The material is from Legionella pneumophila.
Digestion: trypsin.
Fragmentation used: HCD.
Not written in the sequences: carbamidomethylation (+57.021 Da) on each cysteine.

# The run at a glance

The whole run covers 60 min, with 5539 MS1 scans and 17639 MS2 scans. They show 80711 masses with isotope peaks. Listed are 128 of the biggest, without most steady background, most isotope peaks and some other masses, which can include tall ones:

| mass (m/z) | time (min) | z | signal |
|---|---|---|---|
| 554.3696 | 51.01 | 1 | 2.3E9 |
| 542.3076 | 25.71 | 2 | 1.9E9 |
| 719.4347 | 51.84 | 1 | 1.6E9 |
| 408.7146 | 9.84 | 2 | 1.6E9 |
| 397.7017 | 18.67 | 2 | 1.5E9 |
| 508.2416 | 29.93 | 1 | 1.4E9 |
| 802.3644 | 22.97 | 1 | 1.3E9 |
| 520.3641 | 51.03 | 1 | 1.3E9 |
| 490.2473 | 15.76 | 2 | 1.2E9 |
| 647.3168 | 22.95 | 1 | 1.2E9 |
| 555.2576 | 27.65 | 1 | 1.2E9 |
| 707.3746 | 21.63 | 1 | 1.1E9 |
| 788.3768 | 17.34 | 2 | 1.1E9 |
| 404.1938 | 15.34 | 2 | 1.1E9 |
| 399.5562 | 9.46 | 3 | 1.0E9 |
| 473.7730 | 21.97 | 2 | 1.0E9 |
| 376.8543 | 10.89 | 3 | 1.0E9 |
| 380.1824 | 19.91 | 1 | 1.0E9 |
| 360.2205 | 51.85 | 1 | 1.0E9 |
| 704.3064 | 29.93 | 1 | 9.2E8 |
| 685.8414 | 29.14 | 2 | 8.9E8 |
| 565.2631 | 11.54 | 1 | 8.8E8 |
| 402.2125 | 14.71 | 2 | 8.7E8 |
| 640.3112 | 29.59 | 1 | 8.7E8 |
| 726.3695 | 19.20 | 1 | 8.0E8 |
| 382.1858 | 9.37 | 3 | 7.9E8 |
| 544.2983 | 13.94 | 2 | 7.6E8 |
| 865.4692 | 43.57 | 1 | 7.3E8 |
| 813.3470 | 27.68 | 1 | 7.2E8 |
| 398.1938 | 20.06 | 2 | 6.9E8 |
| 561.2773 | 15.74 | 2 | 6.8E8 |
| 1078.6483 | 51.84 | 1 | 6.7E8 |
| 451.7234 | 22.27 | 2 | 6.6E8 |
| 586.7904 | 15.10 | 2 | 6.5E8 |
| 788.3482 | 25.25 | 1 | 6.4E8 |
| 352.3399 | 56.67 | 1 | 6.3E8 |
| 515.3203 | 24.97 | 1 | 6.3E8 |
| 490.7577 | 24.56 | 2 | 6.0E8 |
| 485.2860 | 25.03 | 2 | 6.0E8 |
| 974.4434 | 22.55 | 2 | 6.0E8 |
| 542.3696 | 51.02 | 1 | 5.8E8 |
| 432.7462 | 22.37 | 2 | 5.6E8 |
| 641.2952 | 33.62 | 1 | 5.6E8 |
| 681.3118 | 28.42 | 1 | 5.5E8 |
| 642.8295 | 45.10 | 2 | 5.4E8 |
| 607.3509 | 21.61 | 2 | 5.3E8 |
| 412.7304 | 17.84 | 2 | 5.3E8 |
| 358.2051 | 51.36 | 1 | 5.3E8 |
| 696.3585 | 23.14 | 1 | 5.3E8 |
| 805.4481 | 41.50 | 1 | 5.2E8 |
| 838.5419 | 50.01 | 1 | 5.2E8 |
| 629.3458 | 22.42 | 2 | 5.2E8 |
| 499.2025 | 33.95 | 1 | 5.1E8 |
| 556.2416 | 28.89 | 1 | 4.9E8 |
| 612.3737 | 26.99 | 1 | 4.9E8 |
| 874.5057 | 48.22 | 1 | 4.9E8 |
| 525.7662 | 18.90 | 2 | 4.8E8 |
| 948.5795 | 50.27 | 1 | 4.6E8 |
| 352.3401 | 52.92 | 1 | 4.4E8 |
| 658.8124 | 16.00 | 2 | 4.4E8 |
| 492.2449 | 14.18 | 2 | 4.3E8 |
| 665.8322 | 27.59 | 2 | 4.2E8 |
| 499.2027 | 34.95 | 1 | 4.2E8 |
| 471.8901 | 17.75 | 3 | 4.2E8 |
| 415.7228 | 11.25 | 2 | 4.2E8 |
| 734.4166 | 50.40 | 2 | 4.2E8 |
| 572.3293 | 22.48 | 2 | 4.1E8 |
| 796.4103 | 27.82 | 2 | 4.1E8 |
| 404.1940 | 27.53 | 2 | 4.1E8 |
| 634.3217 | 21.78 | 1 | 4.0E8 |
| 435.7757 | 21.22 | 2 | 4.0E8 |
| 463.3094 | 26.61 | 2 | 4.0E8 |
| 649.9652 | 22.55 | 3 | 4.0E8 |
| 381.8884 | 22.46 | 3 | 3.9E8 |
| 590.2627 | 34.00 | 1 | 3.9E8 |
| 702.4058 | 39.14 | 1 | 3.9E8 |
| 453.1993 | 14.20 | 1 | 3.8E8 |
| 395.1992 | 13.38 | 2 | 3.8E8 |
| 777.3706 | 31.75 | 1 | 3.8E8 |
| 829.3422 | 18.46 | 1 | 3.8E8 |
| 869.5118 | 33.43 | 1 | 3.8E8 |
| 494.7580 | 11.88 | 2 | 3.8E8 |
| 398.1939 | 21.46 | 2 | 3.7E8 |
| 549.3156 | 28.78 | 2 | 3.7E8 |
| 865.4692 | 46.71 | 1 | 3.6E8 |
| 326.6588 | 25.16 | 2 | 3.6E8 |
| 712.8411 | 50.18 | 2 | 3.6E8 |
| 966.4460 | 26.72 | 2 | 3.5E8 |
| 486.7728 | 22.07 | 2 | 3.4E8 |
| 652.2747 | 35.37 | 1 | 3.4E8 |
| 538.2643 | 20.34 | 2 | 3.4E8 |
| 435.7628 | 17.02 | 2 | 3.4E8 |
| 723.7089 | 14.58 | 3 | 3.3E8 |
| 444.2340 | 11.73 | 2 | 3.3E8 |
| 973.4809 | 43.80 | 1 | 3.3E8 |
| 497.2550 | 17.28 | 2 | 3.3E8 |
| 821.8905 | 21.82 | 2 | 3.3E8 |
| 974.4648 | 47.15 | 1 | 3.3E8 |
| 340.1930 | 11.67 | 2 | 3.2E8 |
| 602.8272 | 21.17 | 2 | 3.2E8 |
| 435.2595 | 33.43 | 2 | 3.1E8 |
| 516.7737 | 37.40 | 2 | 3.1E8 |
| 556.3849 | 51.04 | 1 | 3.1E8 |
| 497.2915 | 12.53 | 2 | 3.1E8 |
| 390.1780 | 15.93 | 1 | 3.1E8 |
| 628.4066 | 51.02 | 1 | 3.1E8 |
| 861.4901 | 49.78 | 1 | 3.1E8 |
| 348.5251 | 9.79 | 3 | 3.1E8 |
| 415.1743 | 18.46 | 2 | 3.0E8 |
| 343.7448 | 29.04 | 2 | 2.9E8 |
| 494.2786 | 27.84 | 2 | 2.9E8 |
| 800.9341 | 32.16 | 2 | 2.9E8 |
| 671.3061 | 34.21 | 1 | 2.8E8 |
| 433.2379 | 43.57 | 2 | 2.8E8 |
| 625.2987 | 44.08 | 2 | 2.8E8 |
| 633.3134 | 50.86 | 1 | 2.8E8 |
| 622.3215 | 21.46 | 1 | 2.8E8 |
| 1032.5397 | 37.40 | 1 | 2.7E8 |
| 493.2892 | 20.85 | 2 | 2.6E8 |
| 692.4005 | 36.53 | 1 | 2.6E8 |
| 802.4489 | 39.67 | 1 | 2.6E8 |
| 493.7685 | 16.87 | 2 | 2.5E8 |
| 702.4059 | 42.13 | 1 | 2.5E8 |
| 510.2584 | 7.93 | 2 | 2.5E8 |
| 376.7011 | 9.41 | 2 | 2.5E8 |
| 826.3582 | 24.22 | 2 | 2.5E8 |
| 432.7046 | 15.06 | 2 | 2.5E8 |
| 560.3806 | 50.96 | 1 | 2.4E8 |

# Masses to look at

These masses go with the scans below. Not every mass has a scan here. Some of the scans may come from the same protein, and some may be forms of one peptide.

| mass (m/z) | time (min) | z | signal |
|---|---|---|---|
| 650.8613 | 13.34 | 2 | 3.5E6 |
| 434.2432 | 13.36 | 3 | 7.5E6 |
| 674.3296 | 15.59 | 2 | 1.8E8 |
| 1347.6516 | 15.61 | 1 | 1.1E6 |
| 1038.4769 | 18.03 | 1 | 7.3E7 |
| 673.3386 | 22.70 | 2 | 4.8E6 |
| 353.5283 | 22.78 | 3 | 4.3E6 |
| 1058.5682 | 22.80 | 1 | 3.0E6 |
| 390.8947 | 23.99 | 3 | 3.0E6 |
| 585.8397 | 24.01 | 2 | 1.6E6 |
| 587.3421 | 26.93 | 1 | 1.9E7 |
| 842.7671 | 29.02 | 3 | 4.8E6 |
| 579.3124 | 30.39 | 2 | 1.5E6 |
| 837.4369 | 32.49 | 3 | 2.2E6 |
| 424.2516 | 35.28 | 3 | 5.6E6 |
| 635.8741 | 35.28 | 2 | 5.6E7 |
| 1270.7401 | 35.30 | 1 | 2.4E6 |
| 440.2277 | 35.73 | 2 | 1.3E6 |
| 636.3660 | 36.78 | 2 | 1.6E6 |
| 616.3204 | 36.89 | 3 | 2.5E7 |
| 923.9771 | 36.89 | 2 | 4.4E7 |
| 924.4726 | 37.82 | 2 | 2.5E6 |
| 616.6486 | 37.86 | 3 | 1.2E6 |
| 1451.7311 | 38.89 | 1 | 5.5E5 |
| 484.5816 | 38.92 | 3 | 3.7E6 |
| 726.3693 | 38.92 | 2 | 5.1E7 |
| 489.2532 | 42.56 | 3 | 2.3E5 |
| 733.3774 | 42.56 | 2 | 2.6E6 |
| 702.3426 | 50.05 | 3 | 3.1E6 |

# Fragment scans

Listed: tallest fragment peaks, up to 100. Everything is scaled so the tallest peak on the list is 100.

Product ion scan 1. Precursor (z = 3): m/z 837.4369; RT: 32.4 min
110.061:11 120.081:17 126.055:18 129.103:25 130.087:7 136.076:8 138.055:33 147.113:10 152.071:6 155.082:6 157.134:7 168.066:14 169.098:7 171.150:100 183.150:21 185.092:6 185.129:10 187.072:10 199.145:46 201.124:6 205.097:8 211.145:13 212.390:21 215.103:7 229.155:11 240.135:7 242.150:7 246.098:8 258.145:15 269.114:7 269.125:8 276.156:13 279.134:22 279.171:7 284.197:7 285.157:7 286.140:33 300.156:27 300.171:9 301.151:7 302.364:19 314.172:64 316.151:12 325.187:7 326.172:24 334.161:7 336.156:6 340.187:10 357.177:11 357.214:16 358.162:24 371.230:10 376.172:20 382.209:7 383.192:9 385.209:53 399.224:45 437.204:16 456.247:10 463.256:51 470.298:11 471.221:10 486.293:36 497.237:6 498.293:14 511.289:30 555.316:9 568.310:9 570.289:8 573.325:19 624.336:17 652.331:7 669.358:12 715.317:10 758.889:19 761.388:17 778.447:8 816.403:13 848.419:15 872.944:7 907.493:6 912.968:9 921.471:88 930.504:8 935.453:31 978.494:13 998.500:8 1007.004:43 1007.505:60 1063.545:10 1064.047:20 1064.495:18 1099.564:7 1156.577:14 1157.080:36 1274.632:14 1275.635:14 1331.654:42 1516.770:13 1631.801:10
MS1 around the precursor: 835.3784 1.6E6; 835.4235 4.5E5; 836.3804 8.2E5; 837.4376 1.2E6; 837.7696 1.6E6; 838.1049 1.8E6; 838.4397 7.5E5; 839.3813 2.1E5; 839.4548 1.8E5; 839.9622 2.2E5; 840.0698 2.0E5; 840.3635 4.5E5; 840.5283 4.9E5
Candidate peptides:
#1 VVDALGNPIDGKGPIESSGMSPIEK (0.99)
Fragment annotation: {"171.150": "a2", "921.471": "y18 2+", "314.172": "b3", "1007.505": "y20 2+ M+1", "385.209": "b4", "199.145": "b2", "399.224": "internal VDAL", "1007.004": "y20 2+", "1331.654": "y13", "486.293": "y4", "1157.080": "y23 2+ M+1", "286.140": "internal VDA", "935.453": "y9", "511.289": "internal PIDGK", "300.156": "internal DAL", "129.103": "y1-H2O", "326.172": "internal PID", "183.150": "internal PI-CO", "1064.047": "y21 2+ M+1", "573.325": "y5", "758.889": "y15 2+", "1064.495": "y10", "761.388": "y7", "357.214": "a4", "258.145": "y2-H2O", "848.419": "y8", "1275.635": "y12 M+1", "1156.577": "y23 2+", "498.293": "b5", "1274.632": "y12", "276.156": "y2", "1516.770": "y15", "816.403": "y16 2+", "978.494": "y19 2+", "211.145": "internal PI", "669.358": "b7", "357.177": "internal DALG", "470.298": "a5", "340.187": "internal PIE", "187.072": "internal DA", "371.230": "y3-H2O", "147.113": "y1", "1063.545": "y21 2+", "185.129": "internal AL", "1631.801": "y16", "555.316": "b6", "568.310": "internal PIDGKG", "383.192": "internal PIDG", "269.125": "internal GNP", "998.500": "y20-NH3 2+", "382.209": "internal LGNP", "215.103": "internal VD", "157.134": "internal AL-CO", "285.157": "internal LGN", "872.944": "y17 2+", "652.331": "b7-NH3", "130.087": "y1-NH3", "301.151": "internal DGK", "325.187": "internal NPI", "242.150": "internal ALG", "185.092": "internal SP", "155.082": "internal GP"}

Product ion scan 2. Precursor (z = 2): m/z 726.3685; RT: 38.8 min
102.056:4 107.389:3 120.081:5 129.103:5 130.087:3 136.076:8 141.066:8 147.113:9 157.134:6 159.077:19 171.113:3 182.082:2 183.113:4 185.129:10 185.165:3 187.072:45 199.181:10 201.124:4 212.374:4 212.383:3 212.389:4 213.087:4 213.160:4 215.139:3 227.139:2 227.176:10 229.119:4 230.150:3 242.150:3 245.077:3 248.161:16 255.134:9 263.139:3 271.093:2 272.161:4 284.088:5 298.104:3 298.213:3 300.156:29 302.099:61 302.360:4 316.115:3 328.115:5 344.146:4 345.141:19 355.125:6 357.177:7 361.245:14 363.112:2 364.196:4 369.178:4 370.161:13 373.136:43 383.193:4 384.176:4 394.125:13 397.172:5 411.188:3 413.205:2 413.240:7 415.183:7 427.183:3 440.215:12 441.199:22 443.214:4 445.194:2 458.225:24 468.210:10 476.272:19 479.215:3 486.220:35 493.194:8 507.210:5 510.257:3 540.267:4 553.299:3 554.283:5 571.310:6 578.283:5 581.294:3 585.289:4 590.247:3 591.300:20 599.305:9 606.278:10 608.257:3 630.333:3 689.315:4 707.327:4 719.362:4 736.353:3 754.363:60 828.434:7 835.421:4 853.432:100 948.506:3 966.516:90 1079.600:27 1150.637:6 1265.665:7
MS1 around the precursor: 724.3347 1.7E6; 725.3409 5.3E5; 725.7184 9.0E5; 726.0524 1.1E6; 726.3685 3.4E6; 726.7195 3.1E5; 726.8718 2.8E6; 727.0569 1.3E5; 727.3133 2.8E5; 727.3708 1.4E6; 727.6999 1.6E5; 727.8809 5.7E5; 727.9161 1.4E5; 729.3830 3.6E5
Candidate peptides:
#1 GEDALIVYDDLTK (0.99)
Fragment annotation: {"853.432": "y7", "966.516": "y8", "302.099": "b3", "754.363": "y6", "187.072": "b2", "373.136": "b4", "486.220": "b5", "300.156": "internal DAL", "1079.600": "y9", "458.225": "a5", "591.300": "y5", "476.272": "y4", "159.077": "a2", "345.141": "a4", "248.161": "y2", "361.245": "y3", "394.125": "internal YDD", "199.181": "internal LI-CO", "468.210": "b5-H2O", "227.176": "internal LI", "185.129": "internal AL", "147.113": "y1", "599.305": "b6", "136.076": "imm. Y", "493.194": "internal VYDD", "413.240": "internal DALI", "1265.665": "y11", "157.134": "internal AL-CO", "571.310": "a6", "355.125": "b4-H2O", "1150.637": "y10", "129.103": "y1-H2O", "507.210": "internal YDDL", "284.088": "b3-H2O", "213.160": "internal IV", "229.119": "internal DL", "835.421": "y7-H2O", "102.056": "imm. E", "344.146": "internal DDL", "201.124": "internal DL-CO", "230.150": "y2-H2O", "245.077": "internal ED", "215.139": "internal LT", "316.115": "internal EDA", "130.087": "y1-NH3", "298.213": "internal ALI", "581.294": "b6-H2O", "263.139": "internal VY", "948.506": "y8-H2O", "185.165": "internal IV-CO", "298.104": "internal EDA-H2O", "736.353": "y6-H2O", "445.194": "internal DDLT"}

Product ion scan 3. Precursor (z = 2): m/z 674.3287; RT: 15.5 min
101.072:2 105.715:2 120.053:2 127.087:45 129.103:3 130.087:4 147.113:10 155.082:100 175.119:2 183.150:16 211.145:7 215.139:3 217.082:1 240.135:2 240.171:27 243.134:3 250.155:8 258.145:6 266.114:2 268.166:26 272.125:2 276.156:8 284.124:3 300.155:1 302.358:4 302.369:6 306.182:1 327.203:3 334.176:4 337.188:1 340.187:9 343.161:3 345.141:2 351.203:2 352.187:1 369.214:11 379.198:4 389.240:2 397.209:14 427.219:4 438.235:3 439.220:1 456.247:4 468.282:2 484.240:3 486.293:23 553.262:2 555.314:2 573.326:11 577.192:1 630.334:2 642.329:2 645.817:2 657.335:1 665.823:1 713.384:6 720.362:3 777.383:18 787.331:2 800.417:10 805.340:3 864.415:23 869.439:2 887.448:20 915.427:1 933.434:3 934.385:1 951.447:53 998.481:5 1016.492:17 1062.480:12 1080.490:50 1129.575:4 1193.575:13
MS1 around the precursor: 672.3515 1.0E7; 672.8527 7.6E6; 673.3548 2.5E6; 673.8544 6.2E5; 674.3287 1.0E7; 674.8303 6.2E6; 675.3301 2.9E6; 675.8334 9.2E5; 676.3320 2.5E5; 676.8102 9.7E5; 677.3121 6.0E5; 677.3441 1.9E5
Relative to scan 1, the neutral mass is about 1162.65 Da lighter. Recurring here: scan 1's y1, y2, y4 and y5.
Candidate peptides:
#1 GPIESSGM(ox)SPIEK (0.99)
Fragment annotation: {"155.082": "b2", "951.447": "y9", "1080.490": "y10", "127.087": "a2", "240.171": "a3", "268.166": "b3", "486.293": "y4", "864.415": "y8", "887.448": "y9-CH4SO", "777.383": "y7", "1016.492": "y10-CH4SO", "183.150": "internal PI-CO", "397.209": "b4", "1193.575": "y11", "1062.480": "y10-H2O", "573.326": "y5", "369.214": "a4", "800.417": "y8-CH4SO", "147.113": "y1", "340.187": "internal PIE", "250.155": "b3-H2O", "276.156": "y2", "211.145": "internal PI", "713.384": "y7-CH4SO", "258.145": "y2-H2O", "379.198": "b4-H2O", "1129.575": "y11-CH4SO", "456.247": "a5", "130.087": "y1-NH3", "427.219": "internal PIES", "933.434": "y9-H2O", "720.362": "y6", "243.134": "internal IE", "129.103": "y1-H2O", "484.240": "b5", "215.139": "internal IE-CO", "468.282": "y4-H2O", "645.817": "y12 2+", "389.240": "y3", "555.314": "y5-H2O", "553.262": "b6-H2O", "642.329": "p-CH4SO 2+", "217.082": "internal ES"}

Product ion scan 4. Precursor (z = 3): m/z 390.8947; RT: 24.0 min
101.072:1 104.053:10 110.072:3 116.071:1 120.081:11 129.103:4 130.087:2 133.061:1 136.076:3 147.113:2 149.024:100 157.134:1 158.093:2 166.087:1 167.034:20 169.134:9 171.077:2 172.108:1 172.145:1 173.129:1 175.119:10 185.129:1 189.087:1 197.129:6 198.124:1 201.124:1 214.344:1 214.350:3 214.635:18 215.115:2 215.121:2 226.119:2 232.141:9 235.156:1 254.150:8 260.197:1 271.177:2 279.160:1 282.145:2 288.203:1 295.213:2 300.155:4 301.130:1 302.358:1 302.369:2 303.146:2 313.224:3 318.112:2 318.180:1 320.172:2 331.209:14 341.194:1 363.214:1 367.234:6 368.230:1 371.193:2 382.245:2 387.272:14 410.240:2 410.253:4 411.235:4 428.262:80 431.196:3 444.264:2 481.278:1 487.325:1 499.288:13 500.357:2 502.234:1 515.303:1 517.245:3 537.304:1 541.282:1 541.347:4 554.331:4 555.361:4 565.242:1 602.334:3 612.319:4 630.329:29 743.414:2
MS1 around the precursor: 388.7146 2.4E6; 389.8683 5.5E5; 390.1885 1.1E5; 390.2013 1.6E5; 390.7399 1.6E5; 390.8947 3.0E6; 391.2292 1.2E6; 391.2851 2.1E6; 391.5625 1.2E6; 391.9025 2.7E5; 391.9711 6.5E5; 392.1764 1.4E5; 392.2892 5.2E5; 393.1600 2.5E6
Candidate peptides:
#1 KAIDAMIPVGR (0.99)
Fragment annotation: {"428.262": "y4", "630.329": "b6", "214.635": "y4 2+", "331.209": "y3", "499.288": "b5", "175.119": "y1", "104.053": "imm. M", "169.134": "internal PV-CO", "232.141": "y2", "254.150": "internal PVG", "367.234": "internal IPVG", "197.129": "internal PV", "541.347": "y5", "410.253": "y4-H2O", "411.235": "y4-NH3", "300.155": "internal AID", "612.319": "b6-H2O", "313.224": "b3", "602.334": "a6", "431.196": "internal IDAM", "371.193": "internal AIDA", "295.213": "b3-H2O", "215.115": "y2-NH3", "271.177": "y5 2+", "158.093": "y1-NH3", "318.112": "internal DAM", "743.414": "b7", "410.240": "b4-H2O", "157.134": "internal AI-CO", "185.129": "internal AI", "172.145": "a2", "481.278": "b5-H2O"}

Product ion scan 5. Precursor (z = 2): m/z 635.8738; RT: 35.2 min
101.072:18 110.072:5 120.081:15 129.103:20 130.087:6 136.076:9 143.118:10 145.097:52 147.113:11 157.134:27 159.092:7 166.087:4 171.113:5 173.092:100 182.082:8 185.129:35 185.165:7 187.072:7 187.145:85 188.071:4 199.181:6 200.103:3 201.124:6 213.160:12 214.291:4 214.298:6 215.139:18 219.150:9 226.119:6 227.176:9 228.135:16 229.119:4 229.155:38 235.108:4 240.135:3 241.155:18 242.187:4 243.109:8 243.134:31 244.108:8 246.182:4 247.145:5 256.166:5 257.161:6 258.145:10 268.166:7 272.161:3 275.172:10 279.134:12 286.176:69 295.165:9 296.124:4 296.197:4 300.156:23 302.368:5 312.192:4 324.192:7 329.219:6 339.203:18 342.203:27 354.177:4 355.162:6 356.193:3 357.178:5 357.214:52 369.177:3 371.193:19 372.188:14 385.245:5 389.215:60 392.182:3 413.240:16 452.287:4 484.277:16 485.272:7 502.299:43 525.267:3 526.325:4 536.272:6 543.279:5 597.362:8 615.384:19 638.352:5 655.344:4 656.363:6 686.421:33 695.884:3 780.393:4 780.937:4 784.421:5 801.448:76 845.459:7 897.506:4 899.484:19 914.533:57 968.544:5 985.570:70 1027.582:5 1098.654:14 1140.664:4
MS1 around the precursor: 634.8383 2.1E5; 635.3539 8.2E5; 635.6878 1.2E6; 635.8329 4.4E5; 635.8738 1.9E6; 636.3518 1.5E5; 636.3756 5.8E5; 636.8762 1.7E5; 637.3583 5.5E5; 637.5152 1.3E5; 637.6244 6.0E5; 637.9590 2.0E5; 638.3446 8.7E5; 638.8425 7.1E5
Candidate peptides:
#1 TAIAIDAIINQK (0.99)
Fragment annotation: {"173.092": "b2", "801.448": "y7", "985.570": "y9", "286.176": "b3", "389.215": "y3", "914.533": "y8", "145.097": "a2", "357.214": "b4", "502.299": "y4", "185.129": "internal AI", "686.421": "y6", "157.134": "internal AI-CO", "300.156": "internal AID", "129.103": "y1-H2O", "615.384": "y5", "371.193": "internal AIDA", "101.072": "imm. Q", "339.203": "b4-H2O", "413.240": "internal IAID", "228.135": "internal IN", "1098.654": "y10", "372.188": "y3-NH3", "147.113": "y1", "275.172": "y2", "258.145": "y2-NH3", "227.176": "internal II", "243.109": "internal NQ", "485.272": "y4-NH3", "268.166": "b3-H2O", "187.072": "internal DA", "257.161": "y2-H2O", "329.219": "a4", "130.087": "y1-NH3", "199.181": "internal II-CO", "201.124": "internal ID-CO", "656.363": "b7", "638.352": "b7-H2O", "968.544": "y9-NH3", "784.421": "y7-NH3", "256.166": "internal AIA", "452.287": "b5-H2O", "229.119": "internal ID", "897.506": "y8-NH3", "356.193": "internal INQ"}

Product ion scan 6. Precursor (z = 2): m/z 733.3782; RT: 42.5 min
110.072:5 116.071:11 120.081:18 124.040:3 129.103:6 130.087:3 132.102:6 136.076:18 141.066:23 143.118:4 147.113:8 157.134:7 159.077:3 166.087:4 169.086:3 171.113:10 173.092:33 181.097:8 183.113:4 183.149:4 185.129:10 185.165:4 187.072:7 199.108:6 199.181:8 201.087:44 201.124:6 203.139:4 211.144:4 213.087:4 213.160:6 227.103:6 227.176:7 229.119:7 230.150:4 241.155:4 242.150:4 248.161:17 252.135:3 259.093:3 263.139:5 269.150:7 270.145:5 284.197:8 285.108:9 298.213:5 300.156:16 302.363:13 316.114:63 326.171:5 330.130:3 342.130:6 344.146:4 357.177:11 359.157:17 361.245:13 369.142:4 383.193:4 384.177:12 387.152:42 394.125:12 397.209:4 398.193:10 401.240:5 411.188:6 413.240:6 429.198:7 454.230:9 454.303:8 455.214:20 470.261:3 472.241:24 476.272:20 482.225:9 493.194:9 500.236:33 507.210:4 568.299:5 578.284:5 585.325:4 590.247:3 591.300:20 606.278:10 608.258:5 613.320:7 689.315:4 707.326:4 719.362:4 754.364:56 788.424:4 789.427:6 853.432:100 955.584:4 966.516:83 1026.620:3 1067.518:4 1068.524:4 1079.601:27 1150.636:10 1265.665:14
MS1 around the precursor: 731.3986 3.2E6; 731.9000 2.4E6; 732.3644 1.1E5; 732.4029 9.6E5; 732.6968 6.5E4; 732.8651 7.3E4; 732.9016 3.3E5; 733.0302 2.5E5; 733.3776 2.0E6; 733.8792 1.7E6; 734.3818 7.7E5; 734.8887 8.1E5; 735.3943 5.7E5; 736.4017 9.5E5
Compared with scan 2, this peptide measures about 14.02 Da heavier. The peaks in common include scan 2's y4, y5, y6, y7, y8, y9, y10 and y11. Shifted by that mass: scan 2's b2 to 201.087, b3 to 316.114, b4 to 387.152, b5 to 500.236, b6 to 613.320.
Candidate peptides:
#1 GE(me)DALIVYDDLTK (0.90)
Fragment annotation: {"853.432": "y7", "966.516": "y8", "316.114": "b3", "754.364": "y6", "201.087": "b2", "387.152": "b4", "500.236": "b5", "173.092": "a2", "1079.601": "y9", "472.241": "a5", "591.300": "y5", "476.272": "y4", "136.076": "imm. Y", "359.157": "a4", "248.161": "y2", "300.156": "internal DAL", "1265.665": "y11", "361.245": "y3", "394.125": "internal YDD", "1150.636": "y10", "185.129": "internal AL", "493.194": "internal VYDD", "482.225": "b5-H2O", "199.181": "internal LI-CO", "147.113": "y1", "157.134": "internal AL-CO", "229.119": "internal DL", "613.320": "b6", "187.072": "internal DA", "227.176": "internal LI", "129.103": "y1-H2O", "201.124": "internal DL-CO", "413.240": "internal DALI", "213.160": "internal IV", "298.213": "internal ALI", "263.139": "internal VY", "585.325": "a6", "185.165": "internal IV-CO", "369.142": "b4-H2O", "230.150": "y2-H2O", "344.146": "internal DDL", "507.210": "internal YDDL", "259.093": "internal E(me)D", "130.087": "y1-NH3", "330.130": "internal E(me)DA", "159.077": "internal DA-CO"}

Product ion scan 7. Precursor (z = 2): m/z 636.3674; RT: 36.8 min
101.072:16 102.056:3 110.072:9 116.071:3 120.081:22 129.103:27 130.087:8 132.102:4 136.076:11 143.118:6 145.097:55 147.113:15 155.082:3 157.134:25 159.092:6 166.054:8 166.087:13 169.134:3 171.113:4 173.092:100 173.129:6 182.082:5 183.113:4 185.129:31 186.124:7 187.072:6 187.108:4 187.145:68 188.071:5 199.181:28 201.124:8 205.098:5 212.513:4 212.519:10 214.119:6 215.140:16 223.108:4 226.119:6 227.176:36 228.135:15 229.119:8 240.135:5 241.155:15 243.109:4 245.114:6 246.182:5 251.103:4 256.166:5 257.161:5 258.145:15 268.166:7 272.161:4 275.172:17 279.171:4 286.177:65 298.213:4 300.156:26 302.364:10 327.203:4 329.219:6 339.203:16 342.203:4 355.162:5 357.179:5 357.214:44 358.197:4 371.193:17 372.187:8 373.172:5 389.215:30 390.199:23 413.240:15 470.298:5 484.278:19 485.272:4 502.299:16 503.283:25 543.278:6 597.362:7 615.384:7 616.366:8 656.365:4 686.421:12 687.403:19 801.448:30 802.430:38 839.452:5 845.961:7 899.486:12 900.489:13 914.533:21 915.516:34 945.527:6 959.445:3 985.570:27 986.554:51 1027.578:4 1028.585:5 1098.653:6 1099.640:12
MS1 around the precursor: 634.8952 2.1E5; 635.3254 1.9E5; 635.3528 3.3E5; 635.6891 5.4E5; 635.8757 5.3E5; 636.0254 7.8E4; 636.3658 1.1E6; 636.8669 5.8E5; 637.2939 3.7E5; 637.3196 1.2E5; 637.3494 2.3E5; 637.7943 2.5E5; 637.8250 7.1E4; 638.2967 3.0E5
Compared with scan 5, the neutral mass is about 0.99 Da heavier. Shared peaks include scan 5's b2, b3, b4, b7, y1 and y2. Shifted by that mass: scan 5's y3 to 390.199, y4 to 503.283, y5 to 616.366, y6 to 687.403, y7 to 802.430.
Candidate peptides:
#1 TAIAIDAIIN(deam)QK (0.98)
Fragment annotation: {"173.092": "b2", "286.177": "b3", "145.097": "a2", "986.554": "y9", "357.214": "b4", "802.430": "y7", "227.176": "internal II", "915.516": "y8", "185.129": "internal AI", "199.181": "internal II-CO", "129.103": "y1-H2O", "300.156": "internal AID", "503.283": "y4", "157.134": "internal AI-CO", "390.199": "y3", "687.403": "y6", "371.193": "internal AIDA", "275.172": "y2", "339.203": "b4-H2O", "101.072": "imm. Q", "258.145": "y2-NH3", "413.240": "internal IAID", "147.113": "y1", "1099.640": "y10", "616.366": "y5", "229.119": "internal ID", "201.124": "internal ID-CO", "372.187": "y3-H2O", "130.087": "y1-NH3", "268.166": "b3-H2O", "329.219": "a4", "187.072": "internal DA", "257.161": "y2-H2O", "256.166": "internal AIA", "373.172": "y3-NH3", "470.298": "b5", "357.179": "internal IN(deam)Q", "342.203": "internal IIN(deam)", "298.213": "internal IAI", "485.272": "y9-NH3 2+", "656.365": "b7", "155.082": "b2-H2O"}

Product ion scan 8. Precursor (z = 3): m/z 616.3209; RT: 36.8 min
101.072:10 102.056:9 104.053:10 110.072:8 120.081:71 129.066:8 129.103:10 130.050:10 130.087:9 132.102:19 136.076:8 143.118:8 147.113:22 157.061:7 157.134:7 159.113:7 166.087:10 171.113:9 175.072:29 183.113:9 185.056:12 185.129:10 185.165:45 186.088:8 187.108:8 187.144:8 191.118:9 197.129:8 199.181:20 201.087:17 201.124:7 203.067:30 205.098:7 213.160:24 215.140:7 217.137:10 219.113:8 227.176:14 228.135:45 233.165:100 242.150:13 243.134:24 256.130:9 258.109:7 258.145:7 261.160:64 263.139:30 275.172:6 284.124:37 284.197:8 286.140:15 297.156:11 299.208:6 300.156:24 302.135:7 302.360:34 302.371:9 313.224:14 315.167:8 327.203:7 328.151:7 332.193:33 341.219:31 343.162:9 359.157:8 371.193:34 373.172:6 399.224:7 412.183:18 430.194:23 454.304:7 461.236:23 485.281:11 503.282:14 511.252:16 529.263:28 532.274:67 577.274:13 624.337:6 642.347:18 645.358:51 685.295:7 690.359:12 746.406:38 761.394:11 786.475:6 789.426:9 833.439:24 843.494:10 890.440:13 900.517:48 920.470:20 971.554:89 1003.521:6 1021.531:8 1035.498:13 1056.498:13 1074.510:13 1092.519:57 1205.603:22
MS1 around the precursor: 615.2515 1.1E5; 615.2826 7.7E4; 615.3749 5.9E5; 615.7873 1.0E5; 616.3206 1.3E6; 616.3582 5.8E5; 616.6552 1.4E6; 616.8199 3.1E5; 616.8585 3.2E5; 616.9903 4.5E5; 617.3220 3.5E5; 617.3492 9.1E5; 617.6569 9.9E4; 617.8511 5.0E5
Candidate peptides:
#1 DSVGAVILGDSSTLAEGQK (0.99)
Fragment annotation: {"532.274": "y5", "1092.519": "y11", "645.358": "y6", "228.135": "internal VGA", "746.406": "y7", "284.124": "b3-H2O", "371.193": "internal LAEG", "332.193": "y3", "341.219": "internal GAVI", "203.067": "b2", "175.072": "a2", "529.263": "b6", "833.439": "y8", "461.236": "y4", "430.194": "b5", "1205.603": "y12", "147.113": "y1", "920.470": "y9", "642.347": "b7", "412.183": "b5-H2O", "511.252": "b6-H2O", "286.140": "internal LGD", "1035.498": "y10", "1074.510": "y11-H2O", "185.056": "b2-H2O", "101.072": "imm. Q", "129.103": "y1-H2O", "102.056": "imm. E", "130.087": "y1-NH3", "359.157": "b4", "315.167": "y3-NH3", "284.197": "internal AVI", "258.109": "internal AEG", "302.135": "b3", "399.224": "internal ILGD", "327.203": "internal VGAV", "258.145": "y2-NH3", "624.337": "b7-H2O", "373.172": "internal LGDS", "275.172": "y2"}

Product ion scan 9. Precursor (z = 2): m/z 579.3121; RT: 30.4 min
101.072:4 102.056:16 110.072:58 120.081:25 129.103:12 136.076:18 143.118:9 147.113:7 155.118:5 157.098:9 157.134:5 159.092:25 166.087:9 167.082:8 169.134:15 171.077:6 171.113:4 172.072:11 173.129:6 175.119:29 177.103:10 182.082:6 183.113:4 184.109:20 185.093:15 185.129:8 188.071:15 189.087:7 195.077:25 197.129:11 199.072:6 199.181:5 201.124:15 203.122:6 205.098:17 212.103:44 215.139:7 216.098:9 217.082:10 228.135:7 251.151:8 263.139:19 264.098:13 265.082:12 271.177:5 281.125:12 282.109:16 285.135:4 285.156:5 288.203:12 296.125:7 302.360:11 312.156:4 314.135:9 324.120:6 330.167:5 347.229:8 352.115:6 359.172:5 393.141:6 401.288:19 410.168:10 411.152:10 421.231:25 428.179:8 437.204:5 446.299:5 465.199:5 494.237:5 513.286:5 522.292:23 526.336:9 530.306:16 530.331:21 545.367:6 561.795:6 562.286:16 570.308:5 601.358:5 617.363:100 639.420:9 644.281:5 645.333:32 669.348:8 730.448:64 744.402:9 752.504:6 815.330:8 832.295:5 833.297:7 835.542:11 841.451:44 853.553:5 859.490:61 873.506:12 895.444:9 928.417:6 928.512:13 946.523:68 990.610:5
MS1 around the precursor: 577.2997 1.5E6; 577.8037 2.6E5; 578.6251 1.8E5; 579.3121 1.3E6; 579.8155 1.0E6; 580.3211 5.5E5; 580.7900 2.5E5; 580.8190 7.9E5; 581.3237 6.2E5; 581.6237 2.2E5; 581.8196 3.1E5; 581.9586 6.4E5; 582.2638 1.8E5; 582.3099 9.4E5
Candidate peptides:
#1 NPSEISELIR (0.99)
Fragment annotation: {"617.363": "y5", "946.523": "y8", "730.448": "y6", "859.490": "y7", "212.103": "b2", "175.119": "y1", "195.077": "b2-NH3", "522.292": "y9 2+", "530.331": "y4", "184.109": "a2", "401.288": "y3", "282.109": "b3-NH3", "102.056": "imm. E", "185.093": "internal PS", "201.124": "internal IS", "928.512": "y8-H2O", "281.125": "b3-H2O", "288.203": "y2", "410.168": "b4-H2O", "217.082": "internal SE", "411.152": "b4-NH3", "314.135": "internal PSE", "157.098": "internal PS-CO", "428.179": "b4", "167.082": "internal PS-H2O", "296.125": "internal PSE-H2O", "189.087": "internal SE-CO", "199.072": "internal SE-H2O", "173.129": "internal IS-CO", "570.308": "p-H2O 2+", "513.286": "y9-H2O 2+", "330.167": "internal SEI", "271.177": "y2-NH3", "312.156": "internal SEI-H2O", "183.113": "internal IS-H2O"}

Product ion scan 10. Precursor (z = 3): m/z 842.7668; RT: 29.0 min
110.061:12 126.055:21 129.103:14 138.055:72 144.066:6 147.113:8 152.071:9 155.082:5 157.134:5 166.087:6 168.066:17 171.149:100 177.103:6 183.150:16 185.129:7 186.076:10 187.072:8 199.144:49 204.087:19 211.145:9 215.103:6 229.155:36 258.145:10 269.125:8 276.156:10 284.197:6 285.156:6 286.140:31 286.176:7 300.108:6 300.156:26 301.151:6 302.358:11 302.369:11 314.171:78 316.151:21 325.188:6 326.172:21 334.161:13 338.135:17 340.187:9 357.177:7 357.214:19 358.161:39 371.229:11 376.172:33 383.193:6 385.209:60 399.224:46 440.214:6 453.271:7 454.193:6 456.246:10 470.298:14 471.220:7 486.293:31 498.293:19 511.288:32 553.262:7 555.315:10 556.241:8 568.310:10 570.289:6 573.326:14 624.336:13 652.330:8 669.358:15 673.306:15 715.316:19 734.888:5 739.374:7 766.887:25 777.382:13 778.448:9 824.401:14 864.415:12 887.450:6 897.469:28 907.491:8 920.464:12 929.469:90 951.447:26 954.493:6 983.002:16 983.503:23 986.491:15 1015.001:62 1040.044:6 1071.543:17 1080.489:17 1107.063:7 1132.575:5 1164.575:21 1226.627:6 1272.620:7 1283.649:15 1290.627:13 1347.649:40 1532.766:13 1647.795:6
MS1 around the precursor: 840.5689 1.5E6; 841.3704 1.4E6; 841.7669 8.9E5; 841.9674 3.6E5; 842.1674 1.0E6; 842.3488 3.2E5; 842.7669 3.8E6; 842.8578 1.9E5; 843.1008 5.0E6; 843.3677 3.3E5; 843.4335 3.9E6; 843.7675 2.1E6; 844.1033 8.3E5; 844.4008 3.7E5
Against scan 1, this peptide measures about 15.99 Da heavier. The peaks in common include scan 1's b4, b5, b6, b7, y1, y2, y4 and y5. Moved by the same mass: that scan's y7 to 777.382, y8 to 864.415, y9 to 951.447, y10 to 1080.489, y12 to 1290.627.
Candidate peptides:
#1 VVDALGNPIDGKGPIESSGM(ox)SPIEK (0.99)
Fragment annotation: {"171.149": "a2", "929.469": "y18 2+", "314.171": "b3", "1015.001": "y20 2+", "385.209": "b4", "199.144": "b2", "399.224": "internal VDAL", "1347.649": "y13", "511.288": "internal PIDGK", "286.140": "internal VDA", "486.293": "y4", "897.469": "y18-CH4SO 2+", "300.156": "internal DAL", "951.447": "y9", "766.887": "y15 2+", "983.503": "y20-CH4SO 2+ M+1", "326.172": "internal PID", "1164.575": "y23 2+", "498.293": "b5", "357.214": "a4", "1080.489": "y10", "1071.543": "y21 2+", "983.002": "y20-CH4SO 2+", "183.150": "internal PI-CO", "669.358": "b7", "986.491": "y19 2+", "1283.649": "y13-CH4SO", "470.298": "a5", "573.326": "y5", "129.103": "y1-H2O", "824.401": "y16 2+", "1532.766": "y15", "1290.627": "y12", "777.382": "y7", "864.415": "y8", "920.464": "y18-H2O 2+", "371.229": "y3-H2O", "555.315": "b6", "568.310": "internal PIDGKG", "276.156": "y2", "258.145": "y2-H2O", "211.145": "internal PI", "340.187": "internal PIE", "187.072": "internal DA", "269.125": "internal GNP", "652.330": "b7-NH3", "147.113": "y1", "185.129": "internal AL", "357.177": "internal DALG", "1272.620": "y12-H2O", "1107.063": "y22 2+", "286.176": "a3", "383.193": "internal PIDG", "325.188": "internal NPI", "1226.627": "y12-CH4SO", "440.214": "internal NPID", "215.103": "internal VD", "301.151": "internal DGK", "285.156": "internal LGN", "954.493": "y19-CH4SO 2+", "1647.795": "y16", "887.450": "y9-CH4SO", "157.134": "internal AL-CO", "155.082": "internal GP", "1132.575": "y23-CH4SO 2+", "734.888": "y15-CH4SO 2+"}

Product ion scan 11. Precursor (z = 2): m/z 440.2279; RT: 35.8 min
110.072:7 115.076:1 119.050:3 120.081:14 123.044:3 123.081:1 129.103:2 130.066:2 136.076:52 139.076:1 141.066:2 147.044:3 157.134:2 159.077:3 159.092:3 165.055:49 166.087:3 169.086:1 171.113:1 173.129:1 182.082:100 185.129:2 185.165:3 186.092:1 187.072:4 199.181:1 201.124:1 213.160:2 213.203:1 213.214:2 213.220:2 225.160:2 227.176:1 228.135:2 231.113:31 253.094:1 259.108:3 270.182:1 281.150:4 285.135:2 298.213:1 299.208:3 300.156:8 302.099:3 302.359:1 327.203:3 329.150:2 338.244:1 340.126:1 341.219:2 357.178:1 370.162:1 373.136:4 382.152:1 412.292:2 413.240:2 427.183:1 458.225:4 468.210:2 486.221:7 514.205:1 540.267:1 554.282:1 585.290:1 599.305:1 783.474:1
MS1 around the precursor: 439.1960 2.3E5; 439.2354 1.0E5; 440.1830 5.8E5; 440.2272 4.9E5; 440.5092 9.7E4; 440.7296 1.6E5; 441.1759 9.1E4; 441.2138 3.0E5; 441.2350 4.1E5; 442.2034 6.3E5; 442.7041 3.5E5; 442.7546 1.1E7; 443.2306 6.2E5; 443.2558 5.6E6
Relative to scan 2, the neutral mass is about 572.28 Da lighter. Recurring here: that scan's b2, b3, b4, b5 and b6. Shifted by that mass: scan 2's y6 to 182.082 (y1 here), y7 to 281.150 (y2 here).
Candidate peptides:
#1 GEDALIVY (0.99)
Fragment annotation: {"182.082": "y1", "136.076": "imm. Y", "300.156": "internal DAL", "486.221": "b5", "373.136": "b4", "187.072": "b2", "281.150": "y2", "458.225": "a5", "159.077": "a2", "302.099": "b3", "185.165": "internal IV-CO", "185.129": "internal AL", "213.160": "internal IV", "468.210": "b5-H2O", "157.134": "internal AL-CO", "413.240": "internal DALI", "227.176": "internal LI", "599.305": "b6", "199.181": "internal LI-CO", "298.213": "internal ALI"}

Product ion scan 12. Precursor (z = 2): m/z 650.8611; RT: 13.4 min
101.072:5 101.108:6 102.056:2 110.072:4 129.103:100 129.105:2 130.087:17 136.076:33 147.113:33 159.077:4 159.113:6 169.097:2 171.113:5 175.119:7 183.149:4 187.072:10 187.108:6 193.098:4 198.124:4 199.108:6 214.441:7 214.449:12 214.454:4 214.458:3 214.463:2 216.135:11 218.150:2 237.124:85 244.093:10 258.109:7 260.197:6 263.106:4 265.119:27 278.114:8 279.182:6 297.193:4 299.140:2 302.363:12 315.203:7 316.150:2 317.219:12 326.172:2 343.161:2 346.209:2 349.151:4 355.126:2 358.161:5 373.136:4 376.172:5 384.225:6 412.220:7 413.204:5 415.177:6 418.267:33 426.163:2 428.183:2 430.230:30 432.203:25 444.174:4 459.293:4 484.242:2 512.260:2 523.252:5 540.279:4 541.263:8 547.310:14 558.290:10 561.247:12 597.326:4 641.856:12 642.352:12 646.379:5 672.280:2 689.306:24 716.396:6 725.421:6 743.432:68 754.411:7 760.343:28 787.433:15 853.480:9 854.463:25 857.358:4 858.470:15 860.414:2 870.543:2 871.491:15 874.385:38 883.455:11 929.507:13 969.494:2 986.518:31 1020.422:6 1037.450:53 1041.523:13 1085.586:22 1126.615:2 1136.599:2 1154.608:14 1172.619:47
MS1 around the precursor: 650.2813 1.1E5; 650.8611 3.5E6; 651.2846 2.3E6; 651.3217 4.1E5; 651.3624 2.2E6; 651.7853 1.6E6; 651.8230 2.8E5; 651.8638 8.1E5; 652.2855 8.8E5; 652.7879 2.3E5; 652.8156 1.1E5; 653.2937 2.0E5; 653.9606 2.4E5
Candidate peptides:
#1 KSVDQPVQ(deam)TGLK (0.99)
Fragment annotation: {"129.103": "y1-H2O", "743.432": "y7", "1172.619": "y11", "147.113": "y1", "418.267": "y4", "986.518": "y9", "430.230": "b4", "854.463": "y8-NH3", "1085.586": "y10", "130.087": "y1-NH3", "871.491": "y8", "1154.608": "b11", "547.310": "y5", "1041.523": "b10", "642.352": "p-NH3 2+", "641.856": "p-H2O 2+", "317.219": "y3", "883.455": "b8", "216.135": "b2", "244.093": "internal DQ", "558.290": "b5", "853.480": "y8-H2O", "541.263": "b5-NH3", "412.220": "b4-H2O", "754.411": "b7", "315.203": "b3", "101.108": "a1", "187.108": "internal SV", "159.113": "internal SV-CO", "260.197": "y2", "199.108": "b2-NH3", "725.421": "y7-H2O", "171.113": "internal GL", "101.072": "imm. Q", "646.379": "y6", "413.204": "b4-NH3", "540.279": "b5-H2O", "297.193": "b3-H2O", "198.124": "b2-H2O", "597.326": "internal PVQ(deam)TGL", "159.077": "internal TG", "343.161": "internal VDQ", "512.260": "b10-H2O 2+", "326.172": "internal PVQ(deam)", "1136.599": "b11-H2O", "484.242": "b9-NH3 2+", "1126.615": "a11", "969.494": "y9-NH3", "169.097": "internal SV-H2O"}

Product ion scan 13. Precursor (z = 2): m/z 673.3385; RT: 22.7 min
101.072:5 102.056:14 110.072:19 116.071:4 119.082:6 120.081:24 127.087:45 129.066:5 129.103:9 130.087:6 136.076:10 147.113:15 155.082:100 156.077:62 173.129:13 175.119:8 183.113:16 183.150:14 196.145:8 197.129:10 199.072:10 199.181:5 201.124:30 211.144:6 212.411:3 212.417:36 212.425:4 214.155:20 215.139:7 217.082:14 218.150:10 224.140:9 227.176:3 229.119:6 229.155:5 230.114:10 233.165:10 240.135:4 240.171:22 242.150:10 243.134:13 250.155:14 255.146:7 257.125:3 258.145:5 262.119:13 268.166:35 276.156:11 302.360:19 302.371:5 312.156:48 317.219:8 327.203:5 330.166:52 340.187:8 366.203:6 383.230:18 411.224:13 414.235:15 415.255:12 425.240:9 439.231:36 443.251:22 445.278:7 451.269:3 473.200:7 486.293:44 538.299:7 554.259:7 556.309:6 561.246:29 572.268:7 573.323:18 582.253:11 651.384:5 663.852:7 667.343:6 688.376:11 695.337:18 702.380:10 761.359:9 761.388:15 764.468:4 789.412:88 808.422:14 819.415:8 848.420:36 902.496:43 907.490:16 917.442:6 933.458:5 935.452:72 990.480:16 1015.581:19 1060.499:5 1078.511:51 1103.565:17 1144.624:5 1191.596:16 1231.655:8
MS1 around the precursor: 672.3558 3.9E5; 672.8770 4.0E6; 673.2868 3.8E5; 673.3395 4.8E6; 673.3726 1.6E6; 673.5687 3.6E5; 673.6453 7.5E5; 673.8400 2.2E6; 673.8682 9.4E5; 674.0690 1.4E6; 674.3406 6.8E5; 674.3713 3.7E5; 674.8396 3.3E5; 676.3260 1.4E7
Relative to scan 3, this peptide measures about 1.98 Da lighter. Recurring here: that scan's b2, b3, y1, y2, y4 and y5. Moved by the same mass: that scan's y10 to 1078.511, y11 to 1191.596.
Candidate peptides:
#1 GPIE(me)SSGMSPIEK (0.90)
Fragment annotation: {"155.082": "b2", "935.452": "y9", "1078.511": "y10", "127.087": "a2", "486.293": "y4", "848.420": "y8", "268.166": "b3", "240.171": "a3", "383.230": "a4", "573.323": "y5", "1191.596": "y11", "147.113": "y1", "761.388": "y7", "102.056": "imm. E", "250.155": "b3-H2O", "411.224": "b4", "276.156": "y2", "129.103": "y1-H2O", "340.187": "internal PIE", "130.087": "y1-NH3", "917.442": "y9-H2O", "258.145": "y2-H2O", "1060.499": "y10-H2O"}

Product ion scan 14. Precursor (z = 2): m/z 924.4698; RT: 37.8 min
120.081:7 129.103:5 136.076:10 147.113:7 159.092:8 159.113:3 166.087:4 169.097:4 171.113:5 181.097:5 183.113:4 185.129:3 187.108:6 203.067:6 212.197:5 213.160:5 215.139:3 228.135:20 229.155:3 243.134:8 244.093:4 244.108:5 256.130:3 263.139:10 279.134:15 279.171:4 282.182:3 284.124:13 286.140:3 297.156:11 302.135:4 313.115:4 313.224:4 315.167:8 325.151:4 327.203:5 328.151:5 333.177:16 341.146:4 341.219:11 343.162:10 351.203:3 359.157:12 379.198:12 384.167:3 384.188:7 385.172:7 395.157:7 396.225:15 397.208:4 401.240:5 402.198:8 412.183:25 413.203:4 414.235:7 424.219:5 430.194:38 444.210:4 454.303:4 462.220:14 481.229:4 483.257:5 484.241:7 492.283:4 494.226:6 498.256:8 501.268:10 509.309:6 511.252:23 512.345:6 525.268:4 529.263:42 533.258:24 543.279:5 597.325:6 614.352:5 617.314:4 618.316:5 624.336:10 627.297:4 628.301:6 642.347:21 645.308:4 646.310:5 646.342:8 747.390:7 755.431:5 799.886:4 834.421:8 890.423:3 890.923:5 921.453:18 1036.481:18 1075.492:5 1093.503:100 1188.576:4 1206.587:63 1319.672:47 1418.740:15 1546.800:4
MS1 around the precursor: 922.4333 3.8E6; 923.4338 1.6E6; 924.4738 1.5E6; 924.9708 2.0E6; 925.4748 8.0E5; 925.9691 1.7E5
Against scan 8, this peptide measures about 0.98 Da heavier. The peaks in common include that scan's b2, b3, b4, b5, b6, b7 and y1. Moved by the same mass: scan 8's y3 to 333.177, y4 to 462.220, y5 to 533.258, y6 to 646.342, y7 to 747.390.
Candidate peptides:
#1 DSVGAVILGDSSTLAEGQ(deam)K (0.98)
Fragment annotation: {"1093.503": "y11", "1206.587": "y12", "1319.672": "y13", "529.263": "b6", "430.194": "b5", "412.183": "b5-H2O", "533.258": "y5", "511.252": "b6-H2O", "642.347": "b7", "228.135": "internal VGA", "1036.481": "y10", "921.453": "y9", "333.177": "y3", "1418.740": "y14", "462.220": "y4", "284.124": "b3-H2O", "359.157": "b4", "341.219": "internal GAVI", "624.336": "b7-H2O", "501.268": "a6", "402.198": "a5", "315.167": "y3-H2O", "834.421": "y8", "646.342": "y6", "747.390": "y7", "147.113": "y1", "187.108": "internal SV", "203.067": "b2", "614.352": "a7", "755.431": "b8", "327.203": "internal VGAV", "129.103": "y1-H2O", "1075.492": "y11-H2O", "213.160": "internal VI", "171.113": "internal AV", "302.135": "b3", "1546.800": "y16", "444.210": "y4-H2O", "169.097": "internal SV-H2O", "1188.576": "y12-H2O", "341.146": "b4-H2O", "159.113": "internal SV-CO", "185.129": "internal LA", "286.140": "internal LGD", "215.139": "internal TL"}

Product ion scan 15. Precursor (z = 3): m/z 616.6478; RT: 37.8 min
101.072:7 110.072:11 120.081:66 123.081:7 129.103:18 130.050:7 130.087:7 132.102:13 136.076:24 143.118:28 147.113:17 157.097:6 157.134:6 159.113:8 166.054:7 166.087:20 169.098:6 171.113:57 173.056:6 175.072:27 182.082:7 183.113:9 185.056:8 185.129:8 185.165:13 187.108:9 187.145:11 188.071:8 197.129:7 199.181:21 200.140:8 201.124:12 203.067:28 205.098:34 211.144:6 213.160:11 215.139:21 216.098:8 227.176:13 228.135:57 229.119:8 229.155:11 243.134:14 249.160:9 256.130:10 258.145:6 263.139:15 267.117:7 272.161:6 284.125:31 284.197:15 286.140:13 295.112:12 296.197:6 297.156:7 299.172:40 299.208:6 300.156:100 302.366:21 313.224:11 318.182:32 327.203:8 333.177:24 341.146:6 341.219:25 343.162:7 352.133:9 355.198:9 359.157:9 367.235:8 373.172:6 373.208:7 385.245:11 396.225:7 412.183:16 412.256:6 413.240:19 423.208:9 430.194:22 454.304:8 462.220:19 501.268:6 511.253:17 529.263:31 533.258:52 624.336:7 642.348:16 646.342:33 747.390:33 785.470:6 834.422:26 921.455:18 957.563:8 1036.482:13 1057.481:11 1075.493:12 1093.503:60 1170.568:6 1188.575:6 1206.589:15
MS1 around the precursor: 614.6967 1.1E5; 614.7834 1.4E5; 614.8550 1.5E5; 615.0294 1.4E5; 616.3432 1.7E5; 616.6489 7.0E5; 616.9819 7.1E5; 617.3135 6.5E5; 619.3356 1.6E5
The same neutral mass as scan 14, in a different charge state and at about the same time. Recurring here: scan 14's y5, y6, y7, y8, y9, y10, y11 and y12.
Candidate peptides:
#1 DSVGAVILGDSSTLAEGQ(deam)K (0.98)
Fragment annotation: {"1093.503": "y11", "228.135": "internal VGA", "533.258": "y5", "646.342": "y6", "747.390": "y7", "284.125": "b3-H2O", "529.263": "b6", "203.067": "b2", "175.072": "a2", "834.422": "y8", "341.219": "internal GAVI", "333.177": "y3", "430.194": "b5", "462.220": "y4", "921.455": "y9", "129.103": "y1-H2O", "147.113": "y1", "511.253": "b6-H2O", "412.183": "b5-H2O", "642.348": "b7", "1206.589": "y12", "284.197": "internal AVI", "1036.482": "y10", "286.140": "internal LGD", "1075.493": "y11-H2O", "359.157": "b4", "327.203": "internal VGAV", "185.056": "b2-H2O", "624.336": "b7-H2O", "373.208": "internal STLA", "130.087": "y1-NH3", "373.172": "internal LGDS", "1188.575": "y12-H2O", "501.268": "a6", "341.146": "b4-H2O", "258.145": "y2-H2O"}

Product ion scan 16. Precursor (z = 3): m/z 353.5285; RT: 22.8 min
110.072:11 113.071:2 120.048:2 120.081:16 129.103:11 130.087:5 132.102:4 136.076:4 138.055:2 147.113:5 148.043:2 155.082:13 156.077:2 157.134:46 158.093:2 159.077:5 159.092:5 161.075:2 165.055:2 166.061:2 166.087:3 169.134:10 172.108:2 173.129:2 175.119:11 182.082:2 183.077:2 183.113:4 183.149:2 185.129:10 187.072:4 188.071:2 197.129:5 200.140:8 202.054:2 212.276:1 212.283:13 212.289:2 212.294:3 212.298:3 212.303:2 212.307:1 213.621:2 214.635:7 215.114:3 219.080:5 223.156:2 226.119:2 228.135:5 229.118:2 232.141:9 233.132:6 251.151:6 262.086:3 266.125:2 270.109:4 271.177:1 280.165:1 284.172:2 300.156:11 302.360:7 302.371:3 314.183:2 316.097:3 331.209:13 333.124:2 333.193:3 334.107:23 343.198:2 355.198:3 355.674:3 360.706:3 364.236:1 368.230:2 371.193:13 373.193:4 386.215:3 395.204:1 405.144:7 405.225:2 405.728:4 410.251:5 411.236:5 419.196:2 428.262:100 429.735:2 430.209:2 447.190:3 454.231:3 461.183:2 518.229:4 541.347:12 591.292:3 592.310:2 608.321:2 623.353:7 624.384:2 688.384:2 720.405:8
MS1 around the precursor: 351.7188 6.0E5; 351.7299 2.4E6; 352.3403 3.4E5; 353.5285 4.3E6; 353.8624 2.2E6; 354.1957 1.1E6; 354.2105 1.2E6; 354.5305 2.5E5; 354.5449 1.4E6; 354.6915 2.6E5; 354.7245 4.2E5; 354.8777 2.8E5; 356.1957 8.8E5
Relative to scan 4, the neutral mass is about 112.10 Da lighter. Shared peaks include scan 4's y1, y2, y3, y4, y4 2+, y5 and y5 2+. Moved by the same mass: that scan's b6 to 518.229 (b5 here).
Candidate peptides:
#1 AIDAM(ox)IPVGR (0.99)
Fragment annotation: {"428.262": "y4", "157.134": "a2", "334.107": "internal DAM(ox)", "331.209": "y3", "371.193": "b4", "541.347": "y5", "300.156": "b3", "175.119": "y1", "169.134": "internal PV-CO", "185.129": "b2", "232.141": "y2", "214.635": "y4 2+", "159.077": "internal DA-CO", "219.080": "internal AM(ox)", "410.251": "y4-H2O", "411.236": "y4-NH3", "197.129": "internal PV", "187.072": "internal DA", "518.229": "b5", "454.231": "b5-CH4SO", "215.114": "y2-NH3", "447.190": "internal IDAM(ox)", "343.198": "a4", "688.384": "y6", "624.384": "y6-CH4SO", "314.183": "y3-NH3", "229.118": "internal ID", "158.093": "y1-NH3", "271.177": "y5 2+"}

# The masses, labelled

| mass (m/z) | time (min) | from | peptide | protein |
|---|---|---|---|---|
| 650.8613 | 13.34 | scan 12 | KSVDQPVQ(deam)TGLK | atpA2 |
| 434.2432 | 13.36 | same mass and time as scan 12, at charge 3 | KSVDQPVQ(deam)TGLK | atpA2 |
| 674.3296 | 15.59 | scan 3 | GPIESSGM(ox)SPIEK | atpA2 |
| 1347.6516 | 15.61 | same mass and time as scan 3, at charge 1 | GPIESSGM(ox)SPIEK | atpA2 |
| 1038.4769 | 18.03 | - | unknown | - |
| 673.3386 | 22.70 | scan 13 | GPIE(me)SSGMSPIEK | atpA2 |
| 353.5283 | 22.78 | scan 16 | AIDAM(ox)IPVGR | atpA2 |
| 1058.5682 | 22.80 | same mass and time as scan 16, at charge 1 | AIDAM(ox)IPVGR | atpA2 |
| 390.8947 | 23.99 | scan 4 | KAIDAMIPVGR | atpA2 |
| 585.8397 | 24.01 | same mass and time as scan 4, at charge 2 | KAIDAMIPVGR | atpA2 |
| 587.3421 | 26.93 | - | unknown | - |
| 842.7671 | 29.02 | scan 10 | VVDALGNPIDGKGPIESSGM(ox)SPIEK | atpA2 |
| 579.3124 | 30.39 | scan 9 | NPSEISELIR | atpA2 |
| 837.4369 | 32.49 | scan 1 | VVDALGNPIDGKGPIESSGMSPIEK | atpA2 |
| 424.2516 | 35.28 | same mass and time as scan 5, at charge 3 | TAIAIDAIINQK | atpA2 |
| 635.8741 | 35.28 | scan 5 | TAIAIDAIINQK | atpA2 |
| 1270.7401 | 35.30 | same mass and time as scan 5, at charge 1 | TAIAIDAIINQK | atpA2 |
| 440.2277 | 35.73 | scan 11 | GEDALIVY | atpA2 |
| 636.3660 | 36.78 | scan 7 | TAIAIDAIIN(deam)QK | atpA2 |
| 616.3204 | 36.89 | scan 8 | DSVGAVILGDSSTLAEGQK | atpA2 |
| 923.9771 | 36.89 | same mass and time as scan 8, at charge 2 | DSVGAVILGDSSTLAEGQK | atpA2 |
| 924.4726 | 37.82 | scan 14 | DSVGAVILGDSSTLAEGQ(deam)K | atpA2 |
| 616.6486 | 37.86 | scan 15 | DSVGAVILGDSSTLAEGQ(deam)K | atpA2 |
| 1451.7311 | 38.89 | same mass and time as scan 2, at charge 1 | GEDALIVYDDLTK | atpA2 |
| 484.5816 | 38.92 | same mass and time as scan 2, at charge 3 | GEDALIVYDDLTK | atpA2 |
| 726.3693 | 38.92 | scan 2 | GEDALIVYDDLTK | atpA2 |
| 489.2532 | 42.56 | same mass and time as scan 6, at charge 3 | GE(me)DALIVYDDLTK | atpA2 |
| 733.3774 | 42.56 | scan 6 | GE(me)DALIVYDDLTK | atpA2 |
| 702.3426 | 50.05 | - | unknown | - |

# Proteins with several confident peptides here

- Scans 1, 2, 3, 4, 5, 6, 7, 8, 9, 10, 11, 12, 13, 14, 15 and 16: 10 peptides of ATP synthase subunit alpha 2 (atpA2, Q5ZR99). These scans cover residues 8-17, 73-91, 111-135, 144-165, 180-191 and 257-269 of its 517 residues.